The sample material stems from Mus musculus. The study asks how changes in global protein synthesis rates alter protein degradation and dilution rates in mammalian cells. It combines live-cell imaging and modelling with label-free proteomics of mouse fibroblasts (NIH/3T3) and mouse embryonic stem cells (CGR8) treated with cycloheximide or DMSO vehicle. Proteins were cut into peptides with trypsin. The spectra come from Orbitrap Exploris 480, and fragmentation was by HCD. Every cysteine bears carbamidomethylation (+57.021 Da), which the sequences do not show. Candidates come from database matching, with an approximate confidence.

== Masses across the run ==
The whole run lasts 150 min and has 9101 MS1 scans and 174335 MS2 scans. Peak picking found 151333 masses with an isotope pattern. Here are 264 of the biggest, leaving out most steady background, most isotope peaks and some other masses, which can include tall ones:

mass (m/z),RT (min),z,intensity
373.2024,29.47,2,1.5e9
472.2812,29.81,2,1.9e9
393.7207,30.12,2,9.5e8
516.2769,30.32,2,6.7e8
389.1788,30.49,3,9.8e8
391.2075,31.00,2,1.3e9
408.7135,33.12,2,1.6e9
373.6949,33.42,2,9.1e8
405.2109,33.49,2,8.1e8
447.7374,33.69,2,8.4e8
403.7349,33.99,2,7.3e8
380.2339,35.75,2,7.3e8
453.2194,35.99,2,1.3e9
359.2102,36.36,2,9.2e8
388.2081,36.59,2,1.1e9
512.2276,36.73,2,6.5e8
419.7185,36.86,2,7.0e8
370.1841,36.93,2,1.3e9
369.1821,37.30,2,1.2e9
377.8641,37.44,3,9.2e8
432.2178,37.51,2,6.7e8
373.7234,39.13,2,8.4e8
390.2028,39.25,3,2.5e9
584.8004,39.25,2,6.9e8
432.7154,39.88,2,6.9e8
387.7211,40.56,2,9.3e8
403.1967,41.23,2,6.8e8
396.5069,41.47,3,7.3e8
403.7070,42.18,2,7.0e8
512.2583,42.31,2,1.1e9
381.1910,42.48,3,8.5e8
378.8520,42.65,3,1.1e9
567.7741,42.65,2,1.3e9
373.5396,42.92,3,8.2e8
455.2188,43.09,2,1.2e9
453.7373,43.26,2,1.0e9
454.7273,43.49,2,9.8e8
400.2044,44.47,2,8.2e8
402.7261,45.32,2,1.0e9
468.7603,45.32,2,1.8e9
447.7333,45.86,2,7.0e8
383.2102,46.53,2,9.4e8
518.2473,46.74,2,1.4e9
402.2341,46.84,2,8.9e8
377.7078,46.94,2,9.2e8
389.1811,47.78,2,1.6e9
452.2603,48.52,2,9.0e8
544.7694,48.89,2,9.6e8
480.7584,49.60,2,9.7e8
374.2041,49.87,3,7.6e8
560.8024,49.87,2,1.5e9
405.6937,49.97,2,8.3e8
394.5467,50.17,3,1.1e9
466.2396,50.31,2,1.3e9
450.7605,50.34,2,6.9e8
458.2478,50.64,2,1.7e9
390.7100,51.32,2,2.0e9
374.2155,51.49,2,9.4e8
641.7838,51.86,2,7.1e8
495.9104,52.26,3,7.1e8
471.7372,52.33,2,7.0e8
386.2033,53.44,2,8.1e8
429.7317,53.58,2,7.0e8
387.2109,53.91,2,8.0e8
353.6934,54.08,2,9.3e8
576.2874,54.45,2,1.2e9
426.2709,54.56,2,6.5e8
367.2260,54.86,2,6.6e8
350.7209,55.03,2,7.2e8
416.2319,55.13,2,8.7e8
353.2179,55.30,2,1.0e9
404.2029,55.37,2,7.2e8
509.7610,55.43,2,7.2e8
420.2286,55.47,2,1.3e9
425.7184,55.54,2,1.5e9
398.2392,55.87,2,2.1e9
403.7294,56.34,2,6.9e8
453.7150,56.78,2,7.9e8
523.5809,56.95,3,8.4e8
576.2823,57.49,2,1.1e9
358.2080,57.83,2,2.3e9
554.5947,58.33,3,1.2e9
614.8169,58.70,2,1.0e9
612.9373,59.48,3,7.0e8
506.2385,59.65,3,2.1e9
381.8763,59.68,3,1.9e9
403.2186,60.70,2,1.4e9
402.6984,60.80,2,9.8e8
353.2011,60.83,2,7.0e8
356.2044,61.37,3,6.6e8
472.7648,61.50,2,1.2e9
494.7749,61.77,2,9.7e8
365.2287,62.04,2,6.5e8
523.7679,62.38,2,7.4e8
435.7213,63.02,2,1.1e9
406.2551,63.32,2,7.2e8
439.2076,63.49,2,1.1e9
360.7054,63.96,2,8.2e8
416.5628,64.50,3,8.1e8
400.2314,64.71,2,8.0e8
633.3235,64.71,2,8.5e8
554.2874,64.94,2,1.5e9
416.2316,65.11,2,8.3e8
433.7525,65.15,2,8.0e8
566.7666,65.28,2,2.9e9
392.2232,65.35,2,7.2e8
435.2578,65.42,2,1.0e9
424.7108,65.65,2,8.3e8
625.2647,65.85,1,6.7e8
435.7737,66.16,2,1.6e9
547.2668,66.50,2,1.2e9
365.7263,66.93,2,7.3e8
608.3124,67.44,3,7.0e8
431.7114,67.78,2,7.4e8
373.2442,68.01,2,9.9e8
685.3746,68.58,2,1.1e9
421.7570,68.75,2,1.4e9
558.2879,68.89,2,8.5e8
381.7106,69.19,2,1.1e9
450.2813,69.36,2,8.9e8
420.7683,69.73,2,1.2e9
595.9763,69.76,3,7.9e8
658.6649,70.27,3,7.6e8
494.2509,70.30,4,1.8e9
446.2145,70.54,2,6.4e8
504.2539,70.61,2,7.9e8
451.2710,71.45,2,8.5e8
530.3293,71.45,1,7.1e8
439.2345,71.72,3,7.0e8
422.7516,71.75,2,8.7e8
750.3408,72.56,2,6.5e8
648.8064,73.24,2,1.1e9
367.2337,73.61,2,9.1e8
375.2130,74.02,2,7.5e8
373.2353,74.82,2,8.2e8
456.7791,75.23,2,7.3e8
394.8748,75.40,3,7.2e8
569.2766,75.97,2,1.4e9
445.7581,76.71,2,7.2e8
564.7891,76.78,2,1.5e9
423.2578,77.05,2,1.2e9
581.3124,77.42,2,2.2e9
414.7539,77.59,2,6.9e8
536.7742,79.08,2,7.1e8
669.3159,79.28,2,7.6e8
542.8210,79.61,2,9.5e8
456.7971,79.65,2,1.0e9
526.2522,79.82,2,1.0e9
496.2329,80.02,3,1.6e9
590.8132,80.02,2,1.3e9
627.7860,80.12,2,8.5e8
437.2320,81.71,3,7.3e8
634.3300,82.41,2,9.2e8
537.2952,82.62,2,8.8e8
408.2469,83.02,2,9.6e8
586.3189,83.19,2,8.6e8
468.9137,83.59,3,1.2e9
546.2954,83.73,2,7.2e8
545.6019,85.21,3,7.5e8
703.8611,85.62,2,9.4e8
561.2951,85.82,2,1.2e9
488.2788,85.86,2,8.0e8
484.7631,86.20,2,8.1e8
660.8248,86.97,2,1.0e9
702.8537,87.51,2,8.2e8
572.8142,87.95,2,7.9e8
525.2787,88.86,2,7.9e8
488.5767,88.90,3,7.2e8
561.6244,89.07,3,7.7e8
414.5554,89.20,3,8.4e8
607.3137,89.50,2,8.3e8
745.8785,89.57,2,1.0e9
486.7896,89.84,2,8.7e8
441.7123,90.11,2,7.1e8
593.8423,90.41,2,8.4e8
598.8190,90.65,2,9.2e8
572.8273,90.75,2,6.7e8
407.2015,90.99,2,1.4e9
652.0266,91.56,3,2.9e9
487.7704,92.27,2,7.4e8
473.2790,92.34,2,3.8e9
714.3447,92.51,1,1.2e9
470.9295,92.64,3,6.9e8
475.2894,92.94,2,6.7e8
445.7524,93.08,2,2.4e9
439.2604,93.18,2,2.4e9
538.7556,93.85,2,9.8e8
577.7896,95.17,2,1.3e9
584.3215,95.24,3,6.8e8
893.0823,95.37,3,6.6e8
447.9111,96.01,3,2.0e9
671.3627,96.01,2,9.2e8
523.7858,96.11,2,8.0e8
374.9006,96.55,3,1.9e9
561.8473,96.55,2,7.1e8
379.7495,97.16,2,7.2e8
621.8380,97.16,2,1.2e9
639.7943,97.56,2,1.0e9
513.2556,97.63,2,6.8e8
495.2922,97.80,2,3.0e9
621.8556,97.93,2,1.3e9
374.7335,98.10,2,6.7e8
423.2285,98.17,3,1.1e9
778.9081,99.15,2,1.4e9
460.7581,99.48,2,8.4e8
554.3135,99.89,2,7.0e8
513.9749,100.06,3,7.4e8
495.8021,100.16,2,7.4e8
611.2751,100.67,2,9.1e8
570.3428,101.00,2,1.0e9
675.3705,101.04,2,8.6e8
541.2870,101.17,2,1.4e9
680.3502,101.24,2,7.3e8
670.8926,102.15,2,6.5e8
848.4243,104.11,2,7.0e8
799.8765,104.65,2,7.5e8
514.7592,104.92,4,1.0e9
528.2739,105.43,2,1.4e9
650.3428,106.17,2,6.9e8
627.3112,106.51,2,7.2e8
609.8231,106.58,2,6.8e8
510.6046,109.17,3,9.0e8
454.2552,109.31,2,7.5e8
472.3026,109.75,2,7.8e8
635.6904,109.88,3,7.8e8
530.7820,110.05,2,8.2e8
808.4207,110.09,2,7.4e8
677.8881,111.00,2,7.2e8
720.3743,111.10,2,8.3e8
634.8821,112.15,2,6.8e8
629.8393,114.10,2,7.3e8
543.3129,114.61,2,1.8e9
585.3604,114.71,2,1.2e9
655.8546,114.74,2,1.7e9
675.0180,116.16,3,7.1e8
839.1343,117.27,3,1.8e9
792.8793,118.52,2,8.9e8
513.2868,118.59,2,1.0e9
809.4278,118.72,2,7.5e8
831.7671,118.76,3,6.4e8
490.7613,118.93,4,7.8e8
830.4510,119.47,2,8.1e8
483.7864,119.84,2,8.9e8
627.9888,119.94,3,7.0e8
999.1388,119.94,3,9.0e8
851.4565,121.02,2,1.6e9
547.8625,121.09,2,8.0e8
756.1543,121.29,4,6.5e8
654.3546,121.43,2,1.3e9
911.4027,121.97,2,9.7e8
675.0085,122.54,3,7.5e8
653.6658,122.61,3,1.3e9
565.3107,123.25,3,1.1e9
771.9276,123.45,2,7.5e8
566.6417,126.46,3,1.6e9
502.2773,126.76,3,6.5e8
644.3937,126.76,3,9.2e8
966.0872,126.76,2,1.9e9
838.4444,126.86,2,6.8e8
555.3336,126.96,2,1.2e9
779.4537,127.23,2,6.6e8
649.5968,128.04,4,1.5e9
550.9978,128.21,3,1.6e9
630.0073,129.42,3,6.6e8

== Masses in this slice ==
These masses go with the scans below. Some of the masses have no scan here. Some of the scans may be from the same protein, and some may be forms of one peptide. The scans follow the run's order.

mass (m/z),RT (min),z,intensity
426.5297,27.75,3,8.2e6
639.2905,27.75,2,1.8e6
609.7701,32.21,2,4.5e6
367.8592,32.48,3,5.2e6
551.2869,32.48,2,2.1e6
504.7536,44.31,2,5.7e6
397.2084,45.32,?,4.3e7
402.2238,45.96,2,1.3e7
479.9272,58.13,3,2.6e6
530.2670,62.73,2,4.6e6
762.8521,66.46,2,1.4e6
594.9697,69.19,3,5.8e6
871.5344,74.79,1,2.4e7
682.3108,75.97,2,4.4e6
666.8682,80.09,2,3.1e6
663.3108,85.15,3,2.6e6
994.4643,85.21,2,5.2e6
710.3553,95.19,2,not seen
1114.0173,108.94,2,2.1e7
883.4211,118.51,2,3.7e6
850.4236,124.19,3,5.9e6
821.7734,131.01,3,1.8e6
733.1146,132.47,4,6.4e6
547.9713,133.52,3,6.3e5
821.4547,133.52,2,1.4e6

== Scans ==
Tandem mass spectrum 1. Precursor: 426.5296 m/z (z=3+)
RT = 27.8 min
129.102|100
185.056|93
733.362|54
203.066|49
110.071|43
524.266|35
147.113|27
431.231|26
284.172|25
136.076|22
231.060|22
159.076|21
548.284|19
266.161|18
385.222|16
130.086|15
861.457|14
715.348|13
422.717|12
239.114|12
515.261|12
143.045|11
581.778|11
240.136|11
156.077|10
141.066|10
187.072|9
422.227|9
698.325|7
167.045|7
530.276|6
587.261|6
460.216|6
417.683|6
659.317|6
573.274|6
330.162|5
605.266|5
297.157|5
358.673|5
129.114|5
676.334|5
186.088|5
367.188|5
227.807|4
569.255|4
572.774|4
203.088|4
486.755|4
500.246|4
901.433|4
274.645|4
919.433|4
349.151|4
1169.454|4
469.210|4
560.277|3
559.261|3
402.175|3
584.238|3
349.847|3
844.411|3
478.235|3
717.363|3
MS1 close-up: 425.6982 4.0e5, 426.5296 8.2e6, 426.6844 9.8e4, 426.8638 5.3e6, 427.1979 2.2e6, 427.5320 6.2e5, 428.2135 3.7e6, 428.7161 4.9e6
Top candidate: DDGEKGQYTHK
Probability correct: 99%
Protein: Phosphatidylinositol transfer protein alpha isoform (Pitpna, P53810)
Labelled peaks:
147.113,y1
284.172,y2
385.222,y3
548.284,y4
274.645,y4^2
676.334,y5
733.362,y6
367.188,y6^2
861.457,y7
431.231,y7^2
524.266,y9^2
349.847,y9^3
581.778,y10^2
231.060,b2
129.102,y1-18
130.086,y1-17
266.161,y2-18
530.276,y4-18
659.317,y5-17
330.162,y5-17^2
715.348,y6-18
358.673,y6-17^2
422.227,y7-18^2
422.717,y7-17^2
486.755,y8-18^2
515.261,y9-18^2
572.774,y10-18^2
584.238,b6-18
203.066,a2
159.076,internal GE-28
186.088,internal GQ
187.072,internal GE
239.114,internal TH
349.151,internal GQY
402.175,internal YTH
110.071,H immonium
136.076,Y immonium
573.274,y10-18^2+i

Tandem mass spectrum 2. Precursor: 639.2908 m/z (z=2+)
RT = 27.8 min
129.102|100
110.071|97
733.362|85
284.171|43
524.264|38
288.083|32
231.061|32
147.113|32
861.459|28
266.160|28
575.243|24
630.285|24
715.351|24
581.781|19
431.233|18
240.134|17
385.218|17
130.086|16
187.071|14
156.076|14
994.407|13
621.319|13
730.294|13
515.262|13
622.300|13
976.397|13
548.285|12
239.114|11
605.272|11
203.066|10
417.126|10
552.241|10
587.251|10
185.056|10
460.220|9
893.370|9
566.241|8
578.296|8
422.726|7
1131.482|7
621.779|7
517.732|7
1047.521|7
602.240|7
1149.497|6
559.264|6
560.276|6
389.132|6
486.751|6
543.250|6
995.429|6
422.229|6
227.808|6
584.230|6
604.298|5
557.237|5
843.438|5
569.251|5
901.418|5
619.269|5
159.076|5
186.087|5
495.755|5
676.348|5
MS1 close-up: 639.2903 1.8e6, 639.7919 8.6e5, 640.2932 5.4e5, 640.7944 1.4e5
Same neutral mass as scan 1, in a different charge state and at about the same time. Shared peaks include that scan's y3, y4, y5, y6, y7, y7^2, y9^2 and y10^2.
Top candidate: DDGEKGQYTHK
Probability correct: 99%
Protein: Phosphatidylinositol transfer protein alpha isoform (Pitpna, P53810)
Labelled peaks:
147.113,y1
284.171,y2
385.218,y3
548.285,y4
676.348,y5
733.362,y6
861.459,y7
431.233,y7^2
495.755,y8^2
1047.521,y9
524.264,y9^2
581.781,y10^2
231.061,b2
288.083,b3
417.126,b4
602.240,b6
730.294,b7
893.370,b8
994.407,b9
1131.482,b10
566.241,b10^2
129.102,y1-18
130.086,y1-17
266.160,y2-18
715.351,y6-18
843.438,y7-18
422.229,y7-18^2
422.726,y7-17^2
486.751,y8-18^2
515.262,y9-18^2
584.230,b6-18
976.397,b9-18
557.237,b10-18^2
203.066,a2
389.132,a4
630.285,precursor-18^2
159.076,internal GE-28
186.087,internal GQ
187.071,internal GE
239.114,internal TH
110.071,H immonium

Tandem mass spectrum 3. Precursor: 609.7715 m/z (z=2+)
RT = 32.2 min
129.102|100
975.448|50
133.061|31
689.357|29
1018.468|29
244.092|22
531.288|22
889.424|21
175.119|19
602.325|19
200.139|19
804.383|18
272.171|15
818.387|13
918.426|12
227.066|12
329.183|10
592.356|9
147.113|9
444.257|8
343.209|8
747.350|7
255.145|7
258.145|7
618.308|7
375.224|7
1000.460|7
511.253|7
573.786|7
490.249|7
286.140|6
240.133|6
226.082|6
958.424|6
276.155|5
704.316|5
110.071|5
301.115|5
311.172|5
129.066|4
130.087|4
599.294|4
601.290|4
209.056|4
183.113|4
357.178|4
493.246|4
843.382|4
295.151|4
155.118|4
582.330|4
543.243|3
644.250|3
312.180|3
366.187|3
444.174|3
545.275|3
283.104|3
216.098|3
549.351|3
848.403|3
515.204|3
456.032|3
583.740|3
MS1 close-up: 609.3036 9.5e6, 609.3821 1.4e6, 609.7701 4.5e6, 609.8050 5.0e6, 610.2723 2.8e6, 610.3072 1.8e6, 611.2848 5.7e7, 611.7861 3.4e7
Top candidate: DQGNDSASTAPR
Probability correct: 99%
Protein: Oxidation resistance protein 1 (Oxr1, Q4KMM3)
Labelled peaks:
175.119,y1
272.171,y2
343.209,y3
444.257,y4
531.288,y5
602.325,y6
689.357,y7
804.383,y8
918.426,y9
975.448,y10
244.092,b2
301.115,b3
255.145,y2-17
958.424,y10-17
226.082,b2-18
227.066,b2-17
283.104,b3-18
216.098,a2
357.178,internal STAP
Likely co-fragmented peptide: AKEAAEQDVEK (2+), giving y1 147.113, b2 200.139, y2 276.155, b3 329.183, y3 375.224, y4 490.249, y5 618.308, y6 747.350, y7 818.387, b8 843.382, y8 889.424, y9 1018.468

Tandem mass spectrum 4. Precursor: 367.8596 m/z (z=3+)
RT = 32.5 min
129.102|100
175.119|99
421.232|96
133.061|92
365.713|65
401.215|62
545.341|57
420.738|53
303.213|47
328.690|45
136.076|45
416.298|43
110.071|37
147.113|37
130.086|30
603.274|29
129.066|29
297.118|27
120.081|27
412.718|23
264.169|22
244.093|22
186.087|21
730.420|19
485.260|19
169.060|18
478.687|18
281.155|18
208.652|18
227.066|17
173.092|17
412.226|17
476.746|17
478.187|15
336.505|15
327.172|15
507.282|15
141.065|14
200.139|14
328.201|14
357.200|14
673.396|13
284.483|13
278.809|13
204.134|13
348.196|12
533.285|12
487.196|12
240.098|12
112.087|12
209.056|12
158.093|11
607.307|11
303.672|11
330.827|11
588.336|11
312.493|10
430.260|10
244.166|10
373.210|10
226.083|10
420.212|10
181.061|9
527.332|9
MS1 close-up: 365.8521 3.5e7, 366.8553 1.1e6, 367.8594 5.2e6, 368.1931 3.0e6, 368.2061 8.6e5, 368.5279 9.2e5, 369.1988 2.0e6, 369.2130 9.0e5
Top candidate: DQQGQELKR
Probability correct: 99%
Protein: Oxidation resistance protein 1 (Oxr1, Q4KMM3)
Labelled peaks:
175.119,y1
303.213,y2
416.298,y3
208.652,y3^2
545.341,y4
673.396,y5
730.420,y6
365.713,y6^2
244.093,b2
158.093,y1-17
200.139,y3-17^2
527.332,y4-18
264.169,y4-18^2
328.201,y5-18^2
328.690,y5-17^2
357.200,y6-17^2
420.738,y7-18^2
421.232,y7-17^2
485.260,y8-17^2
226.083,b2-18
227.066,b2-17
186.087,internal QG
112.087,R-17 immonium

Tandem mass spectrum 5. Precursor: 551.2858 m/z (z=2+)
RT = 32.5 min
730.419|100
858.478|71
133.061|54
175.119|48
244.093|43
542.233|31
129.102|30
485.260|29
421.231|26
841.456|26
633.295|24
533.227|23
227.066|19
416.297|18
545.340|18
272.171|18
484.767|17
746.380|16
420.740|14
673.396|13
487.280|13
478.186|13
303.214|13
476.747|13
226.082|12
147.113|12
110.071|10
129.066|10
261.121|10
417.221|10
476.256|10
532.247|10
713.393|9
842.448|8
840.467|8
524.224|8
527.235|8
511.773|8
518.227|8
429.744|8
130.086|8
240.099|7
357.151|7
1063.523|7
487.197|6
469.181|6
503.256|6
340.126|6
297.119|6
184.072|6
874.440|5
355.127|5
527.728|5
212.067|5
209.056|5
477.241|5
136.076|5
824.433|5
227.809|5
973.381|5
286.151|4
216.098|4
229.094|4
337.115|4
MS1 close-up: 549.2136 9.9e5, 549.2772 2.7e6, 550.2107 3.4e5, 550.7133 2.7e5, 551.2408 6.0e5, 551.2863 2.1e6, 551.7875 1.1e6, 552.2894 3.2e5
Same neutral mass as scan 4, in a different charge state and at about the same time. Shared peaks include scan 4's b2, y1, y2, y3, y4, y5 and y6.
Top candidate: DQQGQELKR
Probability correct: 99%
Protein: Oxidation resistance protein 1 (Oxr1, Q4KMM3)
Labelled peaks:
175.119,y1
303.214,y2
416.297,y3
545.340,y4
673.396,y5
730.419,y6
858.478,y7
429.744,y7^2
244.093,b2
713.393,y6-17
840.467,y7-18
841.456,y7-17
420.740,y7-18^2
421.231,y7-17^2
484.767,y8-18^2
485.260,y8-17^2
226.082,b2-18
227.066,b2-17
355.127,b3-17
216.098,a2

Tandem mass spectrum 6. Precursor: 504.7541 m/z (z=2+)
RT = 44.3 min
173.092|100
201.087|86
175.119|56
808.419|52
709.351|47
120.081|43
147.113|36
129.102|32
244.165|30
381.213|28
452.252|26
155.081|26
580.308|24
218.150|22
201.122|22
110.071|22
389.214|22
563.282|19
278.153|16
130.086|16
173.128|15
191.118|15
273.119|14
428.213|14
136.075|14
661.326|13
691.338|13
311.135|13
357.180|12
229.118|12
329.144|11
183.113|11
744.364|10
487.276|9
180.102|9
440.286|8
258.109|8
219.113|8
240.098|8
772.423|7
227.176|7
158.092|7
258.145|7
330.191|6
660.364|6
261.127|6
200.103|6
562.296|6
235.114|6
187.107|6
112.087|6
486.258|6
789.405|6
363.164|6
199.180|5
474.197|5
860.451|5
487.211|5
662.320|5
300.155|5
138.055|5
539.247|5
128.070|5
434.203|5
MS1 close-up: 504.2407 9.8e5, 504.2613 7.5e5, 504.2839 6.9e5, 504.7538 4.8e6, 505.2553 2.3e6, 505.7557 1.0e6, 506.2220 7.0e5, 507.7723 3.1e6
Top candidate: AEVEQAYAK
Probability correct: 99%
Protein: Cdc42-interacting protein 4 (Trip10, Q8CJ53)
Labelled peaks:
147.113,y1
218.150,y2
381.213,y3
452.252,y4
580.308,y5
709.351,y6
808.419,y7
201.087,b2
300.155,b3
129.102,y1-18
130.086,y1-17
201.122,y2-17
563.282,y5-17
691.338,y6-18
539.247,b5-18
173.092,a2
200.103,internal QA
229.118,internal EV
240.098,internal EQ-18
258.109,internal EQ
311.135,internal EQA-18
329.144,internal EQA
363.164,internal QAY
428.213,internal VEQA
434.203,internal QAYA
136.075,Y immonium

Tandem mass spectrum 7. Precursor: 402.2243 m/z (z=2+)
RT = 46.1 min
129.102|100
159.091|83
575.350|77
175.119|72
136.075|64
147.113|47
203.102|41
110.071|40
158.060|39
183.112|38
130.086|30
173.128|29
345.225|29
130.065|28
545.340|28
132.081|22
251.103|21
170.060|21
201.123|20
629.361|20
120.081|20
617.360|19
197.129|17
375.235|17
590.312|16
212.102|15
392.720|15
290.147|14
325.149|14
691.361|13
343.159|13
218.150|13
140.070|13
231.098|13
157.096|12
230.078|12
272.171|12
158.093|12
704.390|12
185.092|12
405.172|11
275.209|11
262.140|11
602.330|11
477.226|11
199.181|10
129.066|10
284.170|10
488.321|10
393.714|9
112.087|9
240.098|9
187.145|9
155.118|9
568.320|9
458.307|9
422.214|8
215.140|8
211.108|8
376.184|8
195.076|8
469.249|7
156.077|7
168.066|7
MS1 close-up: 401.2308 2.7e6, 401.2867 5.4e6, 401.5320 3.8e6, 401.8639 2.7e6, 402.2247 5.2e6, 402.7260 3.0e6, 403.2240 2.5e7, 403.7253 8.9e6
Top candidate: none found

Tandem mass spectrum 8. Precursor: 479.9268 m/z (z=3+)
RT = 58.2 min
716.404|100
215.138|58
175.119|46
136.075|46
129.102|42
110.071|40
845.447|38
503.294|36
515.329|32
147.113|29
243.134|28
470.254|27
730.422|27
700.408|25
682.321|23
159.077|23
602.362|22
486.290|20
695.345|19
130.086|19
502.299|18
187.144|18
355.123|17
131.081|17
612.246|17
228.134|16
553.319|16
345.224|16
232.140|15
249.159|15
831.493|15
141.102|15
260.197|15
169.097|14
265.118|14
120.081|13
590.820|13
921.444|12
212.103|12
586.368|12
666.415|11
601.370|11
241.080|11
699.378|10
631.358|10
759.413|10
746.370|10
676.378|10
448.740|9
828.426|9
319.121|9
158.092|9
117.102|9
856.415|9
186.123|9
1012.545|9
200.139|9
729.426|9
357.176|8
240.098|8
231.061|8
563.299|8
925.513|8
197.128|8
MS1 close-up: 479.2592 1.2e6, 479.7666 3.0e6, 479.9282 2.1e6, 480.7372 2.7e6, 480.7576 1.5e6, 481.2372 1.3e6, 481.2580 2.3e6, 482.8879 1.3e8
Top candidate: SAVPASPARDPELK
Probability correct: 90%
Protein: Distal membrane-arm assembly complex protein 1 (Dmac1, Q9CQ00)
Labelled peaks:
147.113,y1
260.197,y2
486.290,y4
925.513,y8
1012.545,y9
590.820,y11^2
159.077,b2
129.102,y1-18
130.086,y1-17
131.081,a2

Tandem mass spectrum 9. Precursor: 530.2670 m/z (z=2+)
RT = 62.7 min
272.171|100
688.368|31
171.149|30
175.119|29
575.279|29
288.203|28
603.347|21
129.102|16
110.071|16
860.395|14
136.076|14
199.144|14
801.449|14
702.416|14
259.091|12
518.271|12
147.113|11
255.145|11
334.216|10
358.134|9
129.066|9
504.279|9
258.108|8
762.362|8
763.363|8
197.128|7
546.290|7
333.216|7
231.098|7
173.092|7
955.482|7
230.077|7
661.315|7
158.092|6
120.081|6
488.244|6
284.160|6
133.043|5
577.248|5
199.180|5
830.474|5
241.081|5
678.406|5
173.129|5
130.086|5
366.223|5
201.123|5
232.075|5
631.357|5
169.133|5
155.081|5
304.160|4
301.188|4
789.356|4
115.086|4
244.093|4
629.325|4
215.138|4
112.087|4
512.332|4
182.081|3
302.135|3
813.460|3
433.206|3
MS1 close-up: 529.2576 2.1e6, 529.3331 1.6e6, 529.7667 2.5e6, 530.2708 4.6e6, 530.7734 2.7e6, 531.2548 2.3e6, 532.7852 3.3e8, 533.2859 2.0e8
Top candidate: EELLSSEPR
Probability correct: 99%
Protein: Oxidation resistance protein 1 (Oxr1, Q4KMM3)
Labelled peaks:
175.119,y1
272.171,y2
488.244,y4
575.279,y5
688.368,y6
801.449,y7
259.091,b2
158.092,y1-17
255.145,y2-17
241.081,b2-18
231.098,a2
112.087,R-17 immonium
Likely co-fragmented peptide: NKHEAMITDLEER (3+), giving y2 304.160, y3 433.206, y4 546.290, y5 661.315, y6 762.362

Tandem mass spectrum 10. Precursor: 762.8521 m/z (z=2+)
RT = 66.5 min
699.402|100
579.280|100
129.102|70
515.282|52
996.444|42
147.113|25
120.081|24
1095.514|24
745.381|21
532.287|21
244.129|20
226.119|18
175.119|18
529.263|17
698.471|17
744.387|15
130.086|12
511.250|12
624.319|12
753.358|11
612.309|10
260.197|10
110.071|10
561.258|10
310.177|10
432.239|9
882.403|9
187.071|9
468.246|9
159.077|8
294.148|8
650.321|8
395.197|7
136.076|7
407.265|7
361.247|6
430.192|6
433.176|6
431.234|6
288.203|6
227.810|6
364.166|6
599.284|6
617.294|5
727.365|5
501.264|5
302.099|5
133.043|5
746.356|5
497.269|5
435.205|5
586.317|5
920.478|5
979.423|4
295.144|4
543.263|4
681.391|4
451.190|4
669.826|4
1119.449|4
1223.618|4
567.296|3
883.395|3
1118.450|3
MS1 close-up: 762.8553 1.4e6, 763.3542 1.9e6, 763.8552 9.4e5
Top candidate: DADKVNEEGCFIK
Probability correct: 99%
Protein: Tetraspanin-6 (Tspan6, O70401)
Labelled peaks:
147.113,y1
260.197,y2
407.265,y3
567.296,y4
624.319,y5
753.358,y6
882.403,y7
996.444,y8
1095.514,y9
1223.618,y10
612.309,y10^2
669.826,y11^2
187.071,b2
302.099,b3
430.192,b4
529.263,b5
1118.450,b10
129.102,y1-18
130.086,y1-17
979.423,y8-17
511.250,b5-18
159.077,a2
501.264,a5
120.081,F immonium
133.043,C(cam) immonium
1119.449,b10+i

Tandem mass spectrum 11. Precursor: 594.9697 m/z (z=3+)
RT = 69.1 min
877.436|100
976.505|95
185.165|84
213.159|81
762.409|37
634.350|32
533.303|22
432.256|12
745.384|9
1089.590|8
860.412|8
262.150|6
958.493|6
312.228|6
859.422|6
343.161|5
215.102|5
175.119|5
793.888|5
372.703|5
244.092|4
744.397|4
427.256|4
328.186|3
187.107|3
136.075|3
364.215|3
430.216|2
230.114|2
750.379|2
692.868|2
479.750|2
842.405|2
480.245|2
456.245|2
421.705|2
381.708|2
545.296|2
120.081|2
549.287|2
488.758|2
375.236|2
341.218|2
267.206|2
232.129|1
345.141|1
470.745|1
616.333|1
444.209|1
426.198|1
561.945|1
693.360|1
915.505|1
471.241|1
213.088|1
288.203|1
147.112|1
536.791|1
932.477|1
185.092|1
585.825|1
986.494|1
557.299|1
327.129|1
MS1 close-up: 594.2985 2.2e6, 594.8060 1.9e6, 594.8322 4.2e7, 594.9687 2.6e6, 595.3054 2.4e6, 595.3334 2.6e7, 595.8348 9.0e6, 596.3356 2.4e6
Top candidate: VPSDSSLGTPDGRPELR
Probability correct: 90%
Protein: Cdc42-interacting protein 4 (Trip10, Q8CJ53)
Labelled peaks:
175.119,y1
288.203,y2
364.215,y6^2
549.287,y10^2
692.868,y13^2
750.379,y14^2
793.888,y15^2
842.405,y16^2
561.945,y16^3

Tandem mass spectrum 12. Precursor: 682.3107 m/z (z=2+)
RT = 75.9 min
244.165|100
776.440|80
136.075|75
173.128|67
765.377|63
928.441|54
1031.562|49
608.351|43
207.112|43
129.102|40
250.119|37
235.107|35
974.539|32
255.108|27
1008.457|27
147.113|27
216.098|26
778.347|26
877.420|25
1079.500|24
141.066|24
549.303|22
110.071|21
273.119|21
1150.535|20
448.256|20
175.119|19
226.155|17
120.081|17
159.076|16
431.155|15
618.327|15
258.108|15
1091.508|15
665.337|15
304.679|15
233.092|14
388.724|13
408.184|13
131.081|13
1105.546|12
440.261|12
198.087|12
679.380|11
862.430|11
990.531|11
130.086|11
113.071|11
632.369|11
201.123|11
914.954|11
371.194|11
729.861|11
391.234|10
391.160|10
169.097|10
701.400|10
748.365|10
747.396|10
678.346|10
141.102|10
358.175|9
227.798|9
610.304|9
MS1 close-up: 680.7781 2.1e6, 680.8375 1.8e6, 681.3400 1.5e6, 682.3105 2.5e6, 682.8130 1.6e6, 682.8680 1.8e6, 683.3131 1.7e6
Top candidate: GTNYYSETGFPK
Probability correct: 99%
Protein: Tetraspanin-6 (Tspan6, O70401)
Labelled peaks:
147.113,y1
244.165,y2
391.234,y3
448.256,y4
549.303,y5
678.346,y6
765.377,y7
928.441,y8
1091.508,y9
159.076,b2
273.119,b3
129.102,y1-18
130.086,y1-17
226.155,y2-18
141.066,b2-18
255.108,b3-18
131.081,a2
120.081,F immonium
136.075,Y immonium
Likely co-fragmented peptide: SIQEIQELDKDDESLRK (3+), giving b2 201.123, y5 632.369, y6 747.396, y7 862.430, y9 1105.546

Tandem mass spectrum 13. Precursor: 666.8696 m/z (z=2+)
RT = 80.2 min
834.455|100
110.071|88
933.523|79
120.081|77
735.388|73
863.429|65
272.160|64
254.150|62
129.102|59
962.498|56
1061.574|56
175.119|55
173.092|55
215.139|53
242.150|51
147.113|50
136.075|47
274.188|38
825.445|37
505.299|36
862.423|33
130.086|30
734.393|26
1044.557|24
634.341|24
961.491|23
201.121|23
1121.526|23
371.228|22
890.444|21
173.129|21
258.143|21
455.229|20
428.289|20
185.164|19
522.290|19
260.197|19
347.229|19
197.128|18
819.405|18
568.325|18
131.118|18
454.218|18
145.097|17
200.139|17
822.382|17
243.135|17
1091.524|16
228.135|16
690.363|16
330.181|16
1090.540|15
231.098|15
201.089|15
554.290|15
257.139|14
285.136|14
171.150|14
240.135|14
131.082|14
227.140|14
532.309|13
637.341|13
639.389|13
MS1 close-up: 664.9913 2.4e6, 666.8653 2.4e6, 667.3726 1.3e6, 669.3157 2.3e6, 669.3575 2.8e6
Top candidate: GTIQVVTQ(deam)GTSLK
Probability correct: 99%
Protein: D-3-phosphoglycerate dehydrogenase (Phgdh, Q61753)
Labelled peaks:
147.113,y1
260.197,y2
347.229,y3
505.299,y5
634.341,y6
735.388,y7
834.455,y8
933.523,y9
1061.574,y10
272.160,b3
129.102,y1-18
130.086,y1-17
1044.557,y10-17
522.290,y10-18^2
254.150,b3-18
131.082,a2

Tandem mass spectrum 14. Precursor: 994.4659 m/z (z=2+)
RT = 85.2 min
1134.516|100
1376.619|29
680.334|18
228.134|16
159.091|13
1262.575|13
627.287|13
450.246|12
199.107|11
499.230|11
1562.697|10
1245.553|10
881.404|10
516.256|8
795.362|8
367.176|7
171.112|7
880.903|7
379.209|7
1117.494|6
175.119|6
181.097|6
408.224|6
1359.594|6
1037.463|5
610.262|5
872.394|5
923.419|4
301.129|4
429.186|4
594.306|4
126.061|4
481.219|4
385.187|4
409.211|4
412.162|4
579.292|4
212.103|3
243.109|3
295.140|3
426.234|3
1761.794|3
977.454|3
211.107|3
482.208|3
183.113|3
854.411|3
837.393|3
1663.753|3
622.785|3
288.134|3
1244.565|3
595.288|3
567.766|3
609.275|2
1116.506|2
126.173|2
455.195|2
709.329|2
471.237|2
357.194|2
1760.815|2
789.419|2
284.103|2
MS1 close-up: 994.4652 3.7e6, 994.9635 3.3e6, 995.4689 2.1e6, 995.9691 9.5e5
Top candidate: LNPTWNQPNQDTEAGFR
Probability correct: 99%
Protein: MYG1 exonuclease (Myg1, Q9JK81)
Labelled peaks:
175.119,y1
379.209,y3
450.246,y4
579.292,y5
680.334,y6
795.362,y7
923.419,y8
1037.463,y9
1134.516,y10
567.766,y10^2
1262.575,y11
1376.619,y12
1562.697,y13
1663.753,y14
880.903,y15^2
228.134,b2
426.234,b4
854.411,b7
1116.506,y10-18
1117.494,y10-17
1244.565,y11-18
1245.553,y11-17
622.785,y11-18^2
1359.594,y12-17
872.394,y15-17^2
211.107,b2-17
408.224,b4-18
409.211,b4-17
594.306,b5-18
595.288,b5-17
709.329,b6-17
837.393,b7-17
171.112,internal PT-28
181.097,internal PT-18
199.107,internal PT
212.103,internal NP
243.109,internal NQ
288.134,internal TW
301.129,internal WN
367.176,internal PTW-18
385.187,internal PTW
429.186,internal WNQ
499.230,internal NPTW
627.287,internal PTWNQ
159.091,W immonium
881.404,y15^2+i

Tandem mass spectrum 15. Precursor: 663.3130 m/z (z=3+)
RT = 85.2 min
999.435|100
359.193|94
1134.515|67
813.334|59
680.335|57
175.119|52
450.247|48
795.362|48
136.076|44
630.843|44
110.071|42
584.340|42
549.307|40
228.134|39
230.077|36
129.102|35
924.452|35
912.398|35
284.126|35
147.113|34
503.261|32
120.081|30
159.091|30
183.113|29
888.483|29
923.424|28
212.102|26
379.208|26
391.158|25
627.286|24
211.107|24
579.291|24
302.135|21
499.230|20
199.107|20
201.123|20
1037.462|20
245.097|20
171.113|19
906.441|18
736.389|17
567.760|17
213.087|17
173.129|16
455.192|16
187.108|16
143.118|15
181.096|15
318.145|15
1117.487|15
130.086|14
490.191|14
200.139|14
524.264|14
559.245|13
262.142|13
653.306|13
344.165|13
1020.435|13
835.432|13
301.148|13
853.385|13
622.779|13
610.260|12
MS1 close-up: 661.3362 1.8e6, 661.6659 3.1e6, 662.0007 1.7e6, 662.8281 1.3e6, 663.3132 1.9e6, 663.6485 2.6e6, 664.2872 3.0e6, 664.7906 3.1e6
The same neutral mass as scan 14, at another charge and at about the same time. Recurring here: that scan's y4, y5, y6, y7, y8, y9, y10 and y10^2.
Top candidate: LNPTWNQPNQDTEAGFR
Probability correct: 99%
Protein: MYG1 exonuclease (Myg1, Q9JK81)
Labelled peaks:
175.119,y1
379.208,y3
450.247,y4
579.291,y5
680.335,y6
795.362,y7
923.424,y8
1037.462,y9
1134.515,y10
567.760,y10^2
228.134,b2
1020.435,y9-17
1117.487,y10-17
559.245,y10-17^2
622.779,y11-18^2
211.107,b2-17
200.139,a2
284.126,internal TEA-18
302.135,internal TEA
499.230,internal NPTW
627.286,internal PTWNQ
120.081,F immonium
159.091,W immonium
Likely co-fragmented peptide: GGDVSVCEWYR (2+), giving b3 230.077, y3 524.264, y4 653.306, y5 813.334, y6 912.398, y7 999.435

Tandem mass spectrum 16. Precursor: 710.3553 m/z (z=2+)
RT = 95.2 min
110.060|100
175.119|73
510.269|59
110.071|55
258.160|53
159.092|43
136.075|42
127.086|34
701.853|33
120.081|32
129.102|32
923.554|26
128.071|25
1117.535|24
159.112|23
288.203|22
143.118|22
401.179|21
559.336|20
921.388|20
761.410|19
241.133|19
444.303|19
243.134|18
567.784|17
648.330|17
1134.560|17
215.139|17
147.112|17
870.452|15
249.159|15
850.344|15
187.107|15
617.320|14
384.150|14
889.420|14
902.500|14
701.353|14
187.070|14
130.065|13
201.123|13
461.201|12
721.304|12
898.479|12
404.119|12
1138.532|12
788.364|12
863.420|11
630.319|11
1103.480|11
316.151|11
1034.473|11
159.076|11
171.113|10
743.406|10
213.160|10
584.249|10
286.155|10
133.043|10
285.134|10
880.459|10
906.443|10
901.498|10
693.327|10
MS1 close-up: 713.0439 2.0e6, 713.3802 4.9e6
Top candidate: WVDLTMDDIRR
Probability correct: 99%
Protein: Phosphatidylinositol transfer protein alpha isoform (Pitpna, P53810)
Labelled peaks:
175.119,y1
444.303,y3
559.336,y4
906.443,y7
510.269,y8^2
1134.560,y9
567.784,y9^2
617.320,y10^2
286.155,b2
401.179,b3
788.364,y6-17
889.420,y7-17
1117.535,y9-17
258.160,a2
701.353,precursor-18^2
701.853,precursor-17^2
159.092,W immonium

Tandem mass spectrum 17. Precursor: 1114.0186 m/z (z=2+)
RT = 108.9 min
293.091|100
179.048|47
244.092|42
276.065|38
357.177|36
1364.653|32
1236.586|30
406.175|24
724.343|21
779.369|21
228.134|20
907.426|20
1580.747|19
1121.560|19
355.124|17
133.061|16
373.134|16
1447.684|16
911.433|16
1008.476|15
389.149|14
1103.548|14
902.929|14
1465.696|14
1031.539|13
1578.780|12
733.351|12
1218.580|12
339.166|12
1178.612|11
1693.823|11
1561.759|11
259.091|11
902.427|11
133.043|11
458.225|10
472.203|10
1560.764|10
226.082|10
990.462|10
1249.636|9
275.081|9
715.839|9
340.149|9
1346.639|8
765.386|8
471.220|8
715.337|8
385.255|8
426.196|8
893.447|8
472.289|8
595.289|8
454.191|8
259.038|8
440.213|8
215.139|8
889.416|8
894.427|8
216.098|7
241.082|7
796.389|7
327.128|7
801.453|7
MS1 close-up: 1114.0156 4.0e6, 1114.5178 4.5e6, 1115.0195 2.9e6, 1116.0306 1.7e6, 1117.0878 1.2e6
Top candidate: STEESLSEDAFTESELSPIR
Probability correct: 90%
Protein: Oxidation resistance protein 1 (Oxr1, Q4KMM3)
Labelled peaks:
385.255,y3
472.289,y4
801.453,y7
1031.539,y9
1178.612,y10
1249.636,y11
1364.653,y12
1580.747,y14
1693.823,y15
1346.639,y12-18

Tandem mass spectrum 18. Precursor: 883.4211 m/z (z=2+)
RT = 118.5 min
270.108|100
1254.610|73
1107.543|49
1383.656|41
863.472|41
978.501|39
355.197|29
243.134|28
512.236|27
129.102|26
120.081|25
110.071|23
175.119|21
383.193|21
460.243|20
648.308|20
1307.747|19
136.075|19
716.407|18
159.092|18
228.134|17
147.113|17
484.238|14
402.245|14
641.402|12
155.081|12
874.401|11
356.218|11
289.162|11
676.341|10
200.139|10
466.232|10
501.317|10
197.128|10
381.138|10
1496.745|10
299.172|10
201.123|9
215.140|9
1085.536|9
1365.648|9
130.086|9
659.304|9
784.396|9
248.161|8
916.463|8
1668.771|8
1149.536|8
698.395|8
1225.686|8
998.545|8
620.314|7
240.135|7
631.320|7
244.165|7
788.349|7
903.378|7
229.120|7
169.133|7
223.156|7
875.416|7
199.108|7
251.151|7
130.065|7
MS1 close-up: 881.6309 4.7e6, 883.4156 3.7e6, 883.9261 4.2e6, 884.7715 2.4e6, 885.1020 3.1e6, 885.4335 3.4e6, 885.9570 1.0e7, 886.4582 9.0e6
Top candidate: PGDLEFEDFSQVINR
Probability correct: 99%
Protein: Cdc42-interacting protein 4 (Trip10, Q8CJ53)
Labelled peaks:
175.119,y1
289.162,y2
402.245,y3
501.317,y4
716.407,y6
863.472,y7
978.501,y8
1107.543,y9
1254.610,y10
1383.656,y11
1496.745,y12
1668.771,y14
155.081,b2
270.108,b3
383.193,b4
512.236,b5
659.304,b6
788.349,b7
903.378,b8
698.395,y6-18
1365.648,y11-18
355.197,a4
484.238,a5
200.139,internal QV-28
201.123,internal DL-28
215.140,internal LE-28
228.134,internal QV
229.120,internal DL
243.134,internal LE
120.081,F immonium

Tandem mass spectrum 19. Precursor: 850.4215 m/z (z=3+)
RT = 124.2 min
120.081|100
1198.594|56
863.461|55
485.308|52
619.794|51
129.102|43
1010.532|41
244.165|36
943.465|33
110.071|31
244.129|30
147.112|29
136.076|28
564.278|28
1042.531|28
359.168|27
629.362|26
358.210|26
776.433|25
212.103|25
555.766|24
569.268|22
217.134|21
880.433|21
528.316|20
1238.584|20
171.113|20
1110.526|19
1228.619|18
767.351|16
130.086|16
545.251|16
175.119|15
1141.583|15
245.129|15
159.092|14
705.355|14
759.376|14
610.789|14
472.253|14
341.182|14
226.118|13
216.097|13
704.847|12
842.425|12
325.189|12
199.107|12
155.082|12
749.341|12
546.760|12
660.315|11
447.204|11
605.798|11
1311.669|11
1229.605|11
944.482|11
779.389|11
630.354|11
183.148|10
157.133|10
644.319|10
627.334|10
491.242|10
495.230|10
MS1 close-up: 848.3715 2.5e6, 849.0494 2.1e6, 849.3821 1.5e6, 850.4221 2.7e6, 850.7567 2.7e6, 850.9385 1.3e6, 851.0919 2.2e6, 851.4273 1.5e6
Top candidate: TPGTWSHITEQIGMFSFTGLNPK
Probability correct: 99%
Protein: Aspartate aminotransferase, cytoplasmic (Got1, P05201)
Labelled peaks:
147.112,y1
244.165,y2
358.210,y3
528.316,y5
629.362,y6
776.433,y7
863.461,y8
1010.532,y9
1141.583,y10
1198.594,y11
1311.669,y12
199.107,b2
767.351,b7
880.433,b8
491.242,b9^2
1110.526,b10
555.766,b10^2
1238.584,b11
619.794,b11^2
704.847,b13^2
129.102,y1-18
130.086,y1-17
341.182,y3-17
749.341,b7-18
546.760,b10-18^2
610.789,b11-18^2
171.113,a2
155.082,internal PG
212.103,internal NP
325.189,internal LNP
110.071,H immonium
120.081,F immonium
159.092,W immonium
705.355,b13^2+i

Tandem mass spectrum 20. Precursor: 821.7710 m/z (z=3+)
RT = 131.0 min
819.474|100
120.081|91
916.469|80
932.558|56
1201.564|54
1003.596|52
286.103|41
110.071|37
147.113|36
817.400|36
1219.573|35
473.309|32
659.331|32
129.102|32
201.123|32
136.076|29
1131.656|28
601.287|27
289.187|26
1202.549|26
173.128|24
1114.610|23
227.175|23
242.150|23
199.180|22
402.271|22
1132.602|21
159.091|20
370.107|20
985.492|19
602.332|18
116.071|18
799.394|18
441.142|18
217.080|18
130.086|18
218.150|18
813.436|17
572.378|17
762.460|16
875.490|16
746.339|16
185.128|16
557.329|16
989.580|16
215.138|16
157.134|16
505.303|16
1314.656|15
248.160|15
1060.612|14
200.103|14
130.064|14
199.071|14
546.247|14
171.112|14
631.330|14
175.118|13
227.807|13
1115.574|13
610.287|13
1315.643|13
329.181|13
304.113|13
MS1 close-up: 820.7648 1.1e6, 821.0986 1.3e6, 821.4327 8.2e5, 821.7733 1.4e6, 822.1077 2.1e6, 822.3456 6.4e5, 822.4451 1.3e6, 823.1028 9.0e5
Top candidate: no reliable match

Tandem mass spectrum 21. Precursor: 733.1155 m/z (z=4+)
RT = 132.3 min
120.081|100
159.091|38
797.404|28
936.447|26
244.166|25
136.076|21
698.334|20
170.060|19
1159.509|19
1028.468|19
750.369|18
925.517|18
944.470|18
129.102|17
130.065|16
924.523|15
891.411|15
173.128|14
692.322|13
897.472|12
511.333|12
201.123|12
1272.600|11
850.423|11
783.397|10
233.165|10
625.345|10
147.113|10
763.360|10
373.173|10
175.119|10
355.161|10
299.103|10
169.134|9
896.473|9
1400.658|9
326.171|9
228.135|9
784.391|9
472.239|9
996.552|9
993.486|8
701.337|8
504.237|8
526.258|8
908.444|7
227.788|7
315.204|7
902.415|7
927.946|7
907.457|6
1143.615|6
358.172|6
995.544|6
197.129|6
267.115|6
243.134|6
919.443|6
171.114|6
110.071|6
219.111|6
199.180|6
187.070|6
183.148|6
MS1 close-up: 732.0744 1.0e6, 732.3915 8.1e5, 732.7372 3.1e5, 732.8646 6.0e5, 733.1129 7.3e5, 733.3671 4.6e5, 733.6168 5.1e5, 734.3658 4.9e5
Top candidate: none found

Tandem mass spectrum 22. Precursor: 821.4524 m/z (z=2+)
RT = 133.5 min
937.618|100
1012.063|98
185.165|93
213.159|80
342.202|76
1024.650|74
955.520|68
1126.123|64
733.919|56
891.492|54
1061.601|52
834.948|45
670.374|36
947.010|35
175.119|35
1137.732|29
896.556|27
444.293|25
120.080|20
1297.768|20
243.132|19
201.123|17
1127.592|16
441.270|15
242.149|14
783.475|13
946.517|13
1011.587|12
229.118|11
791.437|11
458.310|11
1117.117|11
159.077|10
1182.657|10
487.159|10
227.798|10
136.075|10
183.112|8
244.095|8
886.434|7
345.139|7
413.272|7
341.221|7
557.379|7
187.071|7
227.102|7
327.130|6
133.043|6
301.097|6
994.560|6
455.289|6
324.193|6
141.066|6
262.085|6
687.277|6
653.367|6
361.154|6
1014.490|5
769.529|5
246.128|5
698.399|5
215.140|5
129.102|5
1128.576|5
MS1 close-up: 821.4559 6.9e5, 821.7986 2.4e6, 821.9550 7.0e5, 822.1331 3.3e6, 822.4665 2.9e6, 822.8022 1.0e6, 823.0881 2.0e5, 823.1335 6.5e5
Top candidate: N(deam)AGTCLSPAVIVGLLR
Probability correct: 98%
Protein: D-3-phosphoglycerate dehydrogenase (Phgdh, Q61753)
Labelled peaks:
175.119,y1
458.310,y4
557.379,y5
769.529,y7
937.618,y9
1024.650,y10
1137.732,y11
1297.768,y12
187.071,b2
244.095,b3
345.139,b4
327.130,b4-18
487.159,b5-18
687.277,b7-18
159.077,a2
361.154,internal CLS
133.043,C(cam) immonium

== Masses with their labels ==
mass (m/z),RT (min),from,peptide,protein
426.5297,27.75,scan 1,DDGEKGQYTHK,Pitpna
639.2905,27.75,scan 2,DDGEKGQYTHK,Pitpna
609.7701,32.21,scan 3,DQGNDSASTAPR,Oxr1
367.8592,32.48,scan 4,DQQGQELKR,Oxr1
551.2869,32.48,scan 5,DQQGQELKR,Oxr1
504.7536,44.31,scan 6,AEVEQAYAK,Trip10
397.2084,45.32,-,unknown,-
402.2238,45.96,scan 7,unknown,-
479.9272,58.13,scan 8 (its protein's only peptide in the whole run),SAVPASPARDPELK,Dmac1 (rests on one peptide)
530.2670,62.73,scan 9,EELLSSEPR,Oxr1
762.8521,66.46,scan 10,DADKVNEEGCFIK,Tspan6
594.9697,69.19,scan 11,VPSDSSLGTPDGRPELR,Trip10
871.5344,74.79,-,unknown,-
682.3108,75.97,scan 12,GTNYYSETGFPK,Tspan6
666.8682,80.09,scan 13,GTIQVVTQ(deam)GTSLK,Phgdh
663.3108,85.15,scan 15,LNPTWNQPNQDTEAGFR,Myg1
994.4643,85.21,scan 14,LNPTWNQPNQDTEAGFR,Myg1
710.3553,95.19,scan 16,WVDLTMDDIRR,Pitpna
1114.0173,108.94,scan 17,STEESLSEDAFTESELSPIR,Oxr1
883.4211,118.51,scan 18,PGDLEFEDFSQVINR,Trip10
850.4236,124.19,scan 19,TPGTWSHITEQIGMFSFTGLNPK,Got1
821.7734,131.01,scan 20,unknown,-
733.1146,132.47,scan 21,unknown,-
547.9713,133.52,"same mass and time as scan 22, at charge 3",N(deam)AGTCLSPAVIVGLLR,Phgdh
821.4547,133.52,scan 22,N(deam)AGTCLSPAVIVGLLR,Phgdh

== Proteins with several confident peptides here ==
- Scans 1, 2 and 16: 2 peptides of Phosphatidylinositol transfer protein alpha isoform (Pitpna, P53810). These scans cover residues 51-61 and 236-246 of its 271 residues.
- Scans 3, 4, 5, 9 and 17: 4 peptides of Oxidation resistance protein 1 (Oxr1, Q4KMM3). These scans cover residues 318-358 and 478-486 of its 866 residues.
- Scans 6, 11 and 18: 3 peptides of Cdc42-interacting protein 4 (Trip10, Q8CJ53). These scans cover residues 36-44 and 279-310 of its 603 residues.
- Scans 10 and 12: 2 peptides of Tetraspanin-6 (Tspan6, O70401). These scans cover residues 164-175 and 188-200 of its 245 residues.
- Scans 13 and 22: 2 peptides of D-3-phosphoglycerate dehydrogenase (Phgdh, Q61753). These scans cover residues 352-380 of its 533 residues.